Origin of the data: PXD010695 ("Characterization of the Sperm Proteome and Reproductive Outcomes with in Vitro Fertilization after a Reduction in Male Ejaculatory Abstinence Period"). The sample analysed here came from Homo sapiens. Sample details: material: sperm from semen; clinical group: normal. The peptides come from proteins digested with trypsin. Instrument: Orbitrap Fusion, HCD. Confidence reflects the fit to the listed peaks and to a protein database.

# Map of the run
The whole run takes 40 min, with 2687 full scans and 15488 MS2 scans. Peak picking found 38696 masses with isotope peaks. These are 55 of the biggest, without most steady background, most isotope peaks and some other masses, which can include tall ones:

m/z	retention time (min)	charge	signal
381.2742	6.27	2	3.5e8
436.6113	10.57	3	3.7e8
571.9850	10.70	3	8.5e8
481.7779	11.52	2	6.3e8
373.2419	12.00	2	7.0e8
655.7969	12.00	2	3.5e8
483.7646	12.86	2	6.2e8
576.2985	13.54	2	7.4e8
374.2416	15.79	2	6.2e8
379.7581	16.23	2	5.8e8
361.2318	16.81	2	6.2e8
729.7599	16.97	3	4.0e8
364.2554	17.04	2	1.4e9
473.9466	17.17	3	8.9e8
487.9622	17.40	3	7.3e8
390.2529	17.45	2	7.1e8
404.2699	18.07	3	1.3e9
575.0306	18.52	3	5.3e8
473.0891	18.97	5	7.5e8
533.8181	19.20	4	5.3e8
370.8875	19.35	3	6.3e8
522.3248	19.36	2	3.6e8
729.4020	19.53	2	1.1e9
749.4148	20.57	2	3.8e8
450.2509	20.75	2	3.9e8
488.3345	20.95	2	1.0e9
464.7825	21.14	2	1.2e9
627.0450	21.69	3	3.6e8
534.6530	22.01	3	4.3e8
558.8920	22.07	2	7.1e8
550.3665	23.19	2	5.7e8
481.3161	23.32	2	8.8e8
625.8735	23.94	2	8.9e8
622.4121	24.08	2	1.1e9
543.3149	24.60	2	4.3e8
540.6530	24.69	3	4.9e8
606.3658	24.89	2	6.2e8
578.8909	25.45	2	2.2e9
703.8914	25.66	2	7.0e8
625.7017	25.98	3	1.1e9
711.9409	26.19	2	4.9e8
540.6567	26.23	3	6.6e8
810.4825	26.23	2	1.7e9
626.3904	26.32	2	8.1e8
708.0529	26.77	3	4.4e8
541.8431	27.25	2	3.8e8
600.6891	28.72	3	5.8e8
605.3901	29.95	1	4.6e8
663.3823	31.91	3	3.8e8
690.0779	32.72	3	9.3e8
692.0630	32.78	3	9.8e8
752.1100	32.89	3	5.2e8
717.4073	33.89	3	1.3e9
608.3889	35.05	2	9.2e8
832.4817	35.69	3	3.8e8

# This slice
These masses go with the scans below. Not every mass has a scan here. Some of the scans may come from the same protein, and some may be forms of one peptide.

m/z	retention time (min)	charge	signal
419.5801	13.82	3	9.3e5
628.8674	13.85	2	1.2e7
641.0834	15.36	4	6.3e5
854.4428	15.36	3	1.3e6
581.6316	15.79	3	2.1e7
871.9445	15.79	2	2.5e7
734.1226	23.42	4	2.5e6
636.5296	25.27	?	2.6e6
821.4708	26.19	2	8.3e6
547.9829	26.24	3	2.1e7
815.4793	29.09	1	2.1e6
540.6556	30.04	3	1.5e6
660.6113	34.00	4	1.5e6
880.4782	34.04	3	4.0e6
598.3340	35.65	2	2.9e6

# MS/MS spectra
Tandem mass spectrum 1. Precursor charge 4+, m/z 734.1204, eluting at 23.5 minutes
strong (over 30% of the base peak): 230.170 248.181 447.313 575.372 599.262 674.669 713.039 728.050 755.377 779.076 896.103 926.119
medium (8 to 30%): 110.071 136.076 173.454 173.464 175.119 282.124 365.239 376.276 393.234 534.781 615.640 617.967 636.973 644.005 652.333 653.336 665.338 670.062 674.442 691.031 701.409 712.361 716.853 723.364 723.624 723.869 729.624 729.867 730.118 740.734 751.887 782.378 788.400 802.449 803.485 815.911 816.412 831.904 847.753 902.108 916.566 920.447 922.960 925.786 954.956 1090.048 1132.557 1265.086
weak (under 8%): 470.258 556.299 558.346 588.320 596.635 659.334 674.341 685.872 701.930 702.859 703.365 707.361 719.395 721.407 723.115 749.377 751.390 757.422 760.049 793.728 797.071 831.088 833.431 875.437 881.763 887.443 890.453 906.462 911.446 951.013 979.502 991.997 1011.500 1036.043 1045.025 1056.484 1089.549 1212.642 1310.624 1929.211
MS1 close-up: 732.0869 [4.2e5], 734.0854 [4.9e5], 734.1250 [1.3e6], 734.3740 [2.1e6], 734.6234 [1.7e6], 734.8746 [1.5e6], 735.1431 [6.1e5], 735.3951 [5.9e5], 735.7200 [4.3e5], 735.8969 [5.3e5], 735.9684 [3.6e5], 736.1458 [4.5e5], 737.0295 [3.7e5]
Matched peaks: none made
Top candidate: no reliable match

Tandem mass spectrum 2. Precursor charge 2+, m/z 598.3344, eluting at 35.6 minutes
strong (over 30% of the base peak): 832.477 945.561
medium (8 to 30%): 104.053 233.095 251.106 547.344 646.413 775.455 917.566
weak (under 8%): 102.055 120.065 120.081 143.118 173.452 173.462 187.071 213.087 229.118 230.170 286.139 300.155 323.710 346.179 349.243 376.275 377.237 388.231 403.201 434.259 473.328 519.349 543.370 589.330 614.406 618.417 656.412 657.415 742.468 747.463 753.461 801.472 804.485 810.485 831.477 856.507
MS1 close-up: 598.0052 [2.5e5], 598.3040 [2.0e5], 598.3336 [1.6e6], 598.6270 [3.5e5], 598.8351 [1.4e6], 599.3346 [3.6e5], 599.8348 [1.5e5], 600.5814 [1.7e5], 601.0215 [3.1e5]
Matched peaks:
  102.055 y1-H2O
  104.053 imm. M
  120.065 y1
  120.081 imm. F
  187.071 internal EG
  229.118 internal VE
  230.170 whole tag
  233.095 y2-H2O
  251.106 y2
  286.139 internal VEG
  300.155 internal EGL
  346.179 y3-H2O
  349.243 a1
  377.237 b1
  403.201 y4-H2O
  434.259 b2
  519.349 a3
  547.344 b3
  589.330 precursor-H2O 2+
  618.417 a4
  646.413 b4
  747.463 a5
  775.455 b5
  804.485 a6
  832.477 b6
  917.566 a7
  945.561 b7
Top candidate: [TMT6plex]-FGIVEGLMT
Probability: 99%
From: Glyceraldehyde-3-phosphate dehydrogenase, testis-specific (GAPDHS, O14556) (or a close relative)

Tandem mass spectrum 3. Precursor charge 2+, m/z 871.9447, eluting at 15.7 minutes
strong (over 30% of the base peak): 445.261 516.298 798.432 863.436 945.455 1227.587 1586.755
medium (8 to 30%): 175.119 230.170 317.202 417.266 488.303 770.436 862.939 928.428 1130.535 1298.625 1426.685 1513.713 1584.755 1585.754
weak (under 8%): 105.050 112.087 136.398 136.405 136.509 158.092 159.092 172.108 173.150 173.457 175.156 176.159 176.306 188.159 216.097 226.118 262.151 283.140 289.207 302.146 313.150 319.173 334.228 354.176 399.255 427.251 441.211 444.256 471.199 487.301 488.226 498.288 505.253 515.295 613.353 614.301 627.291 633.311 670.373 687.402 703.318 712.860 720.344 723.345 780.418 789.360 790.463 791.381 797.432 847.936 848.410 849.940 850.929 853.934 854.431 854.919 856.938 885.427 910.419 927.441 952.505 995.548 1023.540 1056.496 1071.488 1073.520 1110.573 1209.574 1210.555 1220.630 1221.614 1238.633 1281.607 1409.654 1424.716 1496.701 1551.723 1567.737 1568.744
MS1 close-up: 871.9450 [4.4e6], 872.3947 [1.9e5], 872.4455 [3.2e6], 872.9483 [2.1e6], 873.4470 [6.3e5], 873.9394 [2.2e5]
Matched peaks:
  112.087 imm. R-NH3
  158.092 y1-NH3
  159.092 imm. W
  175.119 y1
  216.097 internal SQ
  226.118 internal QP
  230.170 whole tag
  262.151 y2
  283.140 internal PGQ
  289.207 a1
  302.146 y3-NH3
  313.150 internal PGAS
  317.202 b1
  319.173 y3
  354.176 internal QAPG
  417.266 a2
  427.251 b2-H2O
  441.211 internal PGASQ
  445.261 b2
  488.226 y4-NH3
  488.303 a3
  498.288 b3-H2O
  505.253 y4
  516.298 b3
  613.353 b4
  614.301 y12 2+
  627.291 internal PGASQW
  633.311 y5
  670.373 b5
  703.318 y6-NH3
  720.344 y6
  770.436 a6
  780.418 b6-H2O
  791.381 y7
  798.432 b6
  848.410 y8
  862.939 precursor-H2O 2+
  863.436 precursor-NH3 2+
  927.441 y9-H2O
  928.428 y9-NH3
  945.455 y9
  952.505 b8
  995.548 a9
  1023.540 b9
  1056.496 y10-NH3
  1073.520 y10
  1110.573 b10
  1130.535 y11
  1209.574 y12-H2O
  1210.555 y12-NH3
  1220.630 b11-H2O
  1221.614 b11-NH3
  1227.587 y12
  1238.633 b11
  1281.607 y13-NH3
  1298.625 y13
  1409.654 y14-NH3
  1424.716 b12
  1426.685 y14
Top candidate: [TMT6plex]-SQAPGQPGASQWGSR
Probability: 99%
From: DAZ-associated protein 1 (DAZAP1, Q96EP5)

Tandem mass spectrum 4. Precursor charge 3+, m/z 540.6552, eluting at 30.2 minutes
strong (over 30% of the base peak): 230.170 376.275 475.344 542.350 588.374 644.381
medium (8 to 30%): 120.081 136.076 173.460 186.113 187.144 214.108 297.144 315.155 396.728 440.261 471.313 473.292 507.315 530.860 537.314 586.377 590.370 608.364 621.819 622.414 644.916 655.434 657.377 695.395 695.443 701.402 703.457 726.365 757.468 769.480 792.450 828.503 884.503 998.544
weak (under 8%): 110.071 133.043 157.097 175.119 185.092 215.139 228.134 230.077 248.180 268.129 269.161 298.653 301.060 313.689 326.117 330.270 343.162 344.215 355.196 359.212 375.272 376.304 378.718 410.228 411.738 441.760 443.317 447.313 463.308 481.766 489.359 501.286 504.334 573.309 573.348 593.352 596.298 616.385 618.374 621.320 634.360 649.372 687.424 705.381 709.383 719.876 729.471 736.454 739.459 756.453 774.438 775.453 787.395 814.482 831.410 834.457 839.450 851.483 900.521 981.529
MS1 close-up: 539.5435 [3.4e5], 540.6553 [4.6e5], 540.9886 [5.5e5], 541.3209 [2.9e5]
Matched peaks:
  120.081 imm. F
  230.170 whole tag
  343.162 internal LND
  376.275 y1
  443.317 a3
  471.313 b3
  475.344 y2
  542.350 b4
  622.414 y3
  655.434 b5
  736.454 y4
  769.480 b6
  834.457 y5-NH3
  851.483 y5
  884.503 b7
  981.529 b8-NH3
  998.544 b8
Top candidate: [TMT6plex]-AGIALNDNFVK[TMT6plex]
Probability: 99%
From: Glyceraldehyde-3-phosphate dehydrogenase, testis-specific (GAPDHS, O14556)
Probable co-eluting peptide: [TMT6plex]-DNHLLGTFDLTGIPPAPR/4 at m/z 541.55, with y1 175.119, y4 440.261, y5 537.314, b3 596.298, b4 709.383

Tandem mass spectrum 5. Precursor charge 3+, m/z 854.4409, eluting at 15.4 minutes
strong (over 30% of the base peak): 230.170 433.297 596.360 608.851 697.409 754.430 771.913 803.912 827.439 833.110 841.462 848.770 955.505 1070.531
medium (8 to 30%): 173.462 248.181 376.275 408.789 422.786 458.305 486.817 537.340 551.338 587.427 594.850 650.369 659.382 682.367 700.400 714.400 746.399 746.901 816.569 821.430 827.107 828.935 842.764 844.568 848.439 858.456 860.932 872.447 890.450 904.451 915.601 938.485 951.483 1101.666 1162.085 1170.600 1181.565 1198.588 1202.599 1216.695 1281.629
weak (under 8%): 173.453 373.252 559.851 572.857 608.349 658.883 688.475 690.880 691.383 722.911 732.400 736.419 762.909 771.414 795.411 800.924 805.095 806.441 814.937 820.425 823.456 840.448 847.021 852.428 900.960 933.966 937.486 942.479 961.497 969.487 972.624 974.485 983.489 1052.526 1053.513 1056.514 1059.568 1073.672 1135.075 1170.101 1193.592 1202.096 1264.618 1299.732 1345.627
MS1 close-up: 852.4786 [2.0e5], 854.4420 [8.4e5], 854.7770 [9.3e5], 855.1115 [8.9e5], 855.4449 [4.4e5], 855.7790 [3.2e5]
Matched peaks:
  230.170 whole tag
  373.252 b3 2+
  376.275 y1
  422.786 b4 2+
  433.297 y2
  458.305 b5 2+
  486.817 b6 2+
  551.338 b7 2+
  587.427 b1
  596.360 y3
  608.851 b8 2+
  682.367 b9 2+
  688.475 b2
  697.409 y4
  736.419 y5-H2O
  746.399 b10 2+
  746.901 b10 2+ isotope
  754.430 y5
  803.912 b11 2+
  816.569 a4
  823.456 y6-H2O
  833.110 precursor-CH4SO 3+
  841.462 y6
  844.568 b4
  848.439 precursor-H2O 3+
  848.770 precursor-NH3 3+
  860.932 b12 2+
  904.451 b13 2+
  915.601 b5
  937.486 y7-H2O
  938.485 y7-NH3
  955.505 y7
  972.624 b6
  974.485 b15-H2O 2+
  983.489 b15 2+
  1052.526 y8-H2O
  1053.513 y8-NH3
  1070.531 y8
  1073.672 a7
  1101.666 b7
  1181.565 y9-NH3
  1198.588 y9
  1216.695 b8
  1281.629 y10-CH4SO
  1299.732 b9-CH4SO
  1345.627 y10
Top candidate: [TMT6plex]-K[TMT6plex]TGVAGEDM[Oxidation]QDNSGTYGK[TMT6plex]
Probability: 99%
From: Protein kinase C delta type (PRKCD, Q05655)

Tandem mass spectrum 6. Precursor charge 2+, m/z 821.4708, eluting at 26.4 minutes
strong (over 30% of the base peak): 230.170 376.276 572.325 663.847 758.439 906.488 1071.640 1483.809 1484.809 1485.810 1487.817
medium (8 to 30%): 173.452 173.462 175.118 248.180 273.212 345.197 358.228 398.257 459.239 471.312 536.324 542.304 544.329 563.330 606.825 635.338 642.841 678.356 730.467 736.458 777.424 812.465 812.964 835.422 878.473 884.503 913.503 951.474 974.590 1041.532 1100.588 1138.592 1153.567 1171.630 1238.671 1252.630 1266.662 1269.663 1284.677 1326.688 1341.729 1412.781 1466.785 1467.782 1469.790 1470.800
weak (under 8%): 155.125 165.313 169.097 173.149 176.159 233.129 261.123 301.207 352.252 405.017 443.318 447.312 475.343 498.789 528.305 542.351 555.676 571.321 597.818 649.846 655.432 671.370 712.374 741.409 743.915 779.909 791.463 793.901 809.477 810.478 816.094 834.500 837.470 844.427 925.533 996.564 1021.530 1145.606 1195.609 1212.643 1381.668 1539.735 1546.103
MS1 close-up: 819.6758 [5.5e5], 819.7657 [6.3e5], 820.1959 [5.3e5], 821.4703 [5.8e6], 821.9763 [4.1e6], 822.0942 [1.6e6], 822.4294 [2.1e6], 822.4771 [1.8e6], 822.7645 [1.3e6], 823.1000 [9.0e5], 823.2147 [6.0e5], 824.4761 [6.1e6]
Relative to scan 4, this peptide measures about 21.98 Da heavier. The peaks in common include scan 4's b3, b4, b5, y1, y2 and y4. Moved by the same mass: scan 4's b7 to 906.488.
Matched peaks:
  230.170 whole tag
  273.212 a1
  301.207 b1
  358.228 b2
  376.276 y1
  443.318 a3
  471.312 b3
  475.343 y2
  542.351 b4
  655.432 b5
  671.370 y10 2+
  736.458 y4
  812.465 precursor-H2O 2+
  812.964 precursor-NH3 2+
  906.488 b7
  1100.588 y7
  1171.630 y8
  1238.671 a10
  1266.662 b10
  1341.729 y10
Top candidate: [TMT6plex]-AGIALNDNFVK[TMT6plex] with a sodium ion in place of a proton (+21.982 Da); the site is not settled
Probability: 90%
From: Glyceraldehyde-3-phosphate dehydrogenase, testis-specific (GAPDHS, O14556)

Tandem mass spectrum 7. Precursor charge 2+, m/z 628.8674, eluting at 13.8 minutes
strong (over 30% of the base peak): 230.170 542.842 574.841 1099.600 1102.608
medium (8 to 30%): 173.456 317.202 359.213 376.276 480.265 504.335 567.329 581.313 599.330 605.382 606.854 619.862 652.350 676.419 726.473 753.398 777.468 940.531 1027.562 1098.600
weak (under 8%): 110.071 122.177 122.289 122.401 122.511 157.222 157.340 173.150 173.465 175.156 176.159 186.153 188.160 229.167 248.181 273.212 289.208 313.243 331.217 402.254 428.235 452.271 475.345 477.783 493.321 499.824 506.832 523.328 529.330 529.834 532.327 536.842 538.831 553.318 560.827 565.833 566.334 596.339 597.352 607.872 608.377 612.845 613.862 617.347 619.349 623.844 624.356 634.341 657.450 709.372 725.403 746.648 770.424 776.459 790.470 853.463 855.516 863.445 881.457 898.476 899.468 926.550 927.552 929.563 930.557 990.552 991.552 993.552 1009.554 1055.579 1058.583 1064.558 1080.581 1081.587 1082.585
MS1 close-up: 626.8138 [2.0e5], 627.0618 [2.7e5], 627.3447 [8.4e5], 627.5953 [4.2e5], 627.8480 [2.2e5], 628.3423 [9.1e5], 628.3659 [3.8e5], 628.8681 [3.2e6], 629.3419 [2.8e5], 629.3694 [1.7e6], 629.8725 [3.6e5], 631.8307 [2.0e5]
Matched peaks:
  230.170 whole tag
  289.208 a1
  317.202 b1
  376.276 y1
  452.271 a2
  480.265 b2
  504.335 y2
  553.318 a3
  581.313 b3
  605.382 y3
  619.862 precursor-H2O 2+
  624.356 a4
  634.341 b4-H2O
  652.350 b4
  676.419 y4
  725.403 a5
  753.398 b5
  777.468 y5
  853.463 a6
  863.445 b6-H2O
  881.457 b6
  940.531 y6
Top candidate: [TMT6plex]-SYTATQK[TMT6plex]
Probability: 99%
From: Glyceraldehyde-3-phosphate dehydrogenase, testis-specific (GAPDHS, O14556)

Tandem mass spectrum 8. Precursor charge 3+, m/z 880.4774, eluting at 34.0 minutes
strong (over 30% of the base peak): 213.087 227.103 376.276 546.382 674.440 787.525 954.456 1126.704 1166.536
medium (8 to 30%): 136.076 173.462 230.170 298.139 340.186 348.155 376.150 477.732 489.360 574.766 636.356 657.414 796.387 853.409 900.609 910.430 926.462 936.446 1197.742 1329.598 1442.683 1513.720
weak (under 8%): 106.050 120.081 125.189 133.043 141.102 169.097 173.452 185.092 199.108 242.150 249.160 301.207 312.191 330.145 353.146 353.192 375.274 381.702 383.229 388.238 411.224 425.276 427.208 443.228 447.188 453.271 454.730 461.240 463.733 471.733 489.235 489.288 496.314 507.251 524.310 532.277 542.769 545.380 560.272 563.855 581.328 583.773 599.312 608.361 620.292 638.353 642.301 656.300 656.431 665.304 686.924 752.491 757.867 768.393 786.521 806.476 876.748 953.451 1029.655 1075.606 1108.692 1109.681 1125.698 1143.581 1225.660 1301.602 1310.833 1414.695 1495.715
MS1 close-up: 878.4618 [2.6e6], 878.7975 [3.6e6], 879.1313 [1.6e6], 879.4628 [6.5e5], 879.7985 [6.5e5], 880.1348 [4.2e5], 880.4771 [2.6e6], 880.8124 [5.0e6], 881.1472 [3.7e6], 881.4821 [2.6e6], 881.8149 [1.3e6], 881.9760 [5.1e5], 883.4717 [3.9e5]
Matched peaks:
  120.081 imm. F
  133.043 imm. C(cam)
  136.076 imm. Y
  141.102 internal AP-CO
  169.097 internal AP
  185.092 internal PD-CO
  199.108 internal TP
  213.087 internal PD
  227.103 internal PE
  230.170 whole tag
  242.150 internal LQ
  298.139 internal APE
  301.207 b1
  340.186 internal PEI
  376.150 internal PDY
  376.276 y1
  388.238 b2
  411.224 internal IAPE
  453.271 internal PEIL
  489.235 internal PDYI
  489.288 b3
  489.360 y2
  546.382 y3
  560.272 internal PDYIA
  563.855 y8 2+
  581.328 internal PEILQ
  608.361 a4
  636.356 b4
  638.353 internal PEILQG
  656.431 y4-H2O
  657.414 y4-NH3
  674.440 y4
  768.393 a5
  787.525 y5
  796.387 b5
  853.409 b6
  900.609 y6
  926.462 a7
  936.446 b7-H2O
  954.456 b7
  1029.655 y7
  1108.692 y8-H2O
  1109.681 y8-NH3
  1126.704 y8
  1166.536 b9
  1197.742 y9
  1301.602 a10
  1310.833 y10
  1329.598 b10
  1414.695 a11
  1442.683 b11
  1495.715 b12-H2O
  1513.720 b12
Top candidate: [TMT6plex]-ASTFC[Carbamidomethyl]GTPDYIAPEILQGLK[TMT6plex]
Probability: 99%
From: Protein kinase C delta type (PRKCD, Q05655)

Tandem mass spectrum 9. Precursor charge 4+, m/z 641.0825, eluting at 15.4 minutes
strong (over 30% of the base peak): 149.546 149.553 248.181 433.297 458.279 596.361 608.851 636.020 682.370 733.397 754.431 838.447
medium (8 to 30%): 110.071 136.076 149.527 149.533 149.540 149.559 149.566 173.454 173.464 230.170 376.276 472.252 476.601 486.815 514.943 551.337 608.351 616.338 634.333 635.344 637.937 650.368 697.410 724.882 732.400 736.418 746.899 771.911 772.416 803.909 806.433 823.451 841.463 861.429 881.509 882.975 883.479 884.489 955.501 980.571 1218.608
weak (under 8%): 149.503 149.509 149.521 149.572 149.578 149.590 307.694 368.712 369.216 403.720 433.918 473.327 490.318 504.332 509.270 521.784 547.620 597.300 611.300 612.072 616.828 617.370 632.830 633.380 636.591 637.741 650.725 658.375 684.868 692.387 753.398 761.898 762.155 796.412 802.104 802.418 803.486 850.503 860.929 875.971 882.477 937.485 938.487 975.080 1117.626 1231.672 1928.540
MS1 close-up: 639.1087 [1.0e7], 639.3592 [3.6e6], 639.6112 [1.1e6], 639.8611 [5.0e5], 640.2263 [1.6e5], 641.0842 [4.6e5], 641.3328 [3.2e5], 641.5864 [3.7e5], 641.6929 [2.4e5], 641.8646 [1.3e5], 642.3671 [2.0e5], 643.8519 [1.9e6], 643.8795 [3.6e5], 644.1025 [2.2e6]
The same neutral mass as scan 5, at another charge and at about the same time. Shared peaks include scan 5's b12 2+, y1, y2, y3, y4, y5, y6 and y7.
Matched peaks:
  136.076 imm. Y
  230.170 whole tag
  368.712 y5-H2O 2+
  376.276 y1
  433.297 y2
  486.815 b6 2+
  551.337 b7 2+
  596.361 y3
  608.851 b8 2+
  682.370 b9 2+
  697.410 y4
  736.418 y5-H2O
  754.431 y5
  803.909 b11 2+
  823.451 y6-H2O
  841.463 y6
  860.929 b12 2+
  861.429 b12 2+ isotope
  937.485 y7-H2O
  938.487 y7-NH3
  955.501 y7
Top candidate: [TMT6plex]-K[TMT6plex]TGVAGEDM[Oxidation]QDNSGTYGK[TMT6plex]
Probability: 99%
From: Protein kinase C delta type (PRKCD, Q05655)

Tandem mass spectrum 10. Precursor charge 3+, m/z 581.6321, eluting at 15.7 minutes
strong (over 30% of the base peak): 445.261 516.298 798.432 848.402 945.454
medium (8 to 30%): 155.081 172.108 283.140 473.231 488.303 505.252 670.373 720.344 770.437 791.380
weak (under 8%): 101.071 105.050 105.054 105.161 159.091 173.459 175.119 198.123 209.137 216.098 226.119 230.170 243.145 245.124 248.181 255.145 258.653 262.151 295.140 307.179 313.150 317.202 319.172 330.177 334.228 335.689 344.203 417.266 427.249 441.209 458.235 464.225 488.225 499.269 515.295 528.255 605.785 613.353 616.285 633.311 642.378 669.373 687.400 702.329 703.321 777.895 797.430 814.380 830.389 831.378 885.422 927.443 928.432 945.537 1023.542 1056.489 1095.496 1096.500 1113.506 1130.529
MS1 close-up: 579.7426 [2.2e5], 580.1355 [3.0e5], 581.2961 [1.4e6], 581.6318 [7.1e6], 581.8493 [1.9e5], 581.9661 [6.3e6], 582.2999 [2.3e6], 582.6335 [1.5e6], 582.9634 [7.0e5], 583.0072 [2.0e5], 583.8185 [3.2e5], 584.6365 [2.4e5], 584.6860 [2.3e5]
The same neutral mass as scan 3, in a different charge state and at about the same time. Shared peaks include that scan's y3, y4, y5, y6, y7, y8, y9 and y11.
Matched peaks:
  101.071 imm. Q
  155.081 internal PG
  159.091 imm. W
  175.119 y1
  198.123 internal QP-CO
  216.098 internal SQ
  226.119 internal QP
  230.170 whole tag
  245.124 y2-NH3
  262.151 y2
  283.140 internal PGQ
  313.150 internal PGAS
  317.202 b1
  319.172 y3
  417.266 a2
  427.249 b2-H2O
  441.209 internal PGASQ
  445.261 b2
  464.225 y9-H2O 2+
  473.231 y9 2+
  488.225 y4-NH3
  488.303 a3
  499.269 b3-NH3
  505.252 y4
  516.298 b3
  528.255 y10-H2O 2+
  605.785 y12-NH3 2+
  613.353 b4
  616.285 y5-NH3
  633.311 y5
  642.378 a5
  670.373 b5
  702.329 y6-H2O
  703.321 y6-NH3
  720.344 y6
  770.437 a6
  791.380 y7
  798.432 b6
  830.389 y8-H2O
  831.378 y8-NH3
  848.402 y8
  927.443 y9-H2O
  928.432 y9-NH3
  945.454 y9
  1023.542 b9
  1056.489 y10-NH3
  1113.506 y11-NH3
  1130.529 y11
Top candidate: [TMT6plex]-SQAPGQPGASQWGSR
Probability: 99%
From: DAZ-associated protein 1 (DAZAP1, Q96EP5)

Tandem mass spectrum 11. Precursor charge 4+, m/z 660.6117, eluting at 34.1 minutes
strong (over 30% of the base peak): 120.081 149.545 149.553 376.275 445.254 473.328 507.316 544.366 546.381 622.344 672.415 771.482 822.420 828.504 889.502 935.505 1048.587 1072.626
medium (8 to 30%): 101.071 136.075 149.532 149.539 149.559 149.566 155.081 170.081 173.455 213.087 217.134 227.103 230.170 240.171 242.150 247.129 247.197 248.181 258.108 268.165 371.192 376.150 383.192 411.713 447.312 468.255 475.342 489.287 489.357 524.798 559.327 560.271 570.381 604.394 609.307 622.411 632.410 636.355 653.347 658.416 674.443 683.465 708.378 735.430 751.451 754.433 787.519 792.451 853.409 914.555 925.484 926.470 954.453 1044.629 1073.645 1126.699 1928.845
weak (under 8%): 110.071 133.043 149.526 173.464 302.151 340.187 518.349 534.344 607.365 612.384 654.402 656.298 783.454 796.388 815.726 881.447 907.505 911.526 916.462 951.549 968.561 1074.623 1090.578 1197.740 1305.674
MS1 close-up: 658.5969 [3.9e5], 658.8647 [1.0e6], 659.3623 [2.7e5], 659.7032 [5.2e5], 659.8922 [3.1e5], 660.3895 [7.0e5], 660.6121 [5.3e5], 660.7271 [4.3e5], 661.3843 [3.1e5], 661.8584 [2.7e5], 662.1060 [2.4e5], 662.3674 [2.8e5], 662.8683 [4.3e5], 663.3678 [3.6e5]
Same neutral mass as scan 8, at another charge and at about the same time. The peaks in common include that scan's b7, y1, y2, y3, y4, y5, y8 and y9.
Matched peaks:
  101.071 imm. Q
  120.081 imm. F
  133.043 imm. C(cam)
  136.075 imm. Y
  230.170 whole tag
  376.275 y1
  489.287 b3
  489.357 y2
  546.381 y3
  636.355 b4
  674.443 y4
  787.519 y5
  796.388 b5
  853.409 b6
  954.453 b7
  1126.699 y8
  1197.740 y9
Top candidate: [TMT6plex]-ASTFC[Carbamidomethyl]GTPDYIAPEILQGLK[TMT6plex]
Probability: 99%
From: Protein kinase C delta type (PRKCD, Q05655)

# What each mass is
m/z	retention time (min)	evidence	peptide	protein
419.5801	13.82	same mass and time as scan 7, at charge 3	[TMT6plex]-SYTATQK[TMT6plex]	GAPDHS
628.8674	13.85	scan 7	[TMT6plex]-SYTATQK[TMT6plex]	GAPDHS
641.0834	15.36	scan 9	[TMT6plex]-K[TMT6plex]TGVAGEDM[Oxidation]QDNSGTYGK[TMT6plex]	PRKCD
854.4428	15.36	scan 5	[TMT6plex]-K[TMT6plex]TGVAGEDM[Oxidation]QDNSGTYGK[TMT6plex]	PRKCD
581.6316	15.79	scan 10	[TMT6plex]-SQAPGQPGASQWGSR	DAZAP1
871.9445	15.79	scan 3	[TMT6plex]-SQAPGQPGASQWGSR	DAZAP1
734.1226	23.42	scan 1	not assigned	-
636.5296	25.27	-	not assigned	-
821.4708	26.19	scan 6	[TMT6plex]-AGIALNDNFVK[TMT6plex], carrying a sodium ion in place of a proton (+21.982 Da) at an undetermined site	GAPDHS
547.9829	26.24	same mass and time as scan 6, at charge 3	[TMT6plex]-AGIALNDNFVK[TMT6plex] with a sodium ion in place of a proton (+21.982 Da); the site is not settled	GAPDHS
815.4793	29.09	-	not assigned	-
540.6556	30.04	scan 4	[TMT6plex]-AGIALNDNFVK[TMT6plex]	GAPDHS
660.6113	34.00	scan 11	[TMT6plex]-ASTFC[Carbamidomethyl]GTPDYIAPEILQGLK[TMT6plex]	PRKCD
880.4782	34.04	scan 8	[TMT6plex]-ASTFC[Carbamidomethyl]GTPDYIAPEILQGLK[TMT6plex]	PRKCD
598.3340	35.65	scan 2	[TMT6plex]-FGIVEGLMT	GAPDHS (or a close relative)

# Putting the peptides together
- Scans 2, 4, 6 and 7: 3 peptides of Glyceraldehyde-3-phosphate dehydrogenase, testis-specific (GAPDHS, O14556). These scans cover residues 240-248, 252-258 and 371-381 of its 408 residues. 1 of the peptides could also come from a close relative.
- Scans 5, 8, 9 and 11: 2 peptides of Protein kinase C delta type (PRKCD, Q05655). These scans cover residues 319-336 and 505-524 of its 676 residues.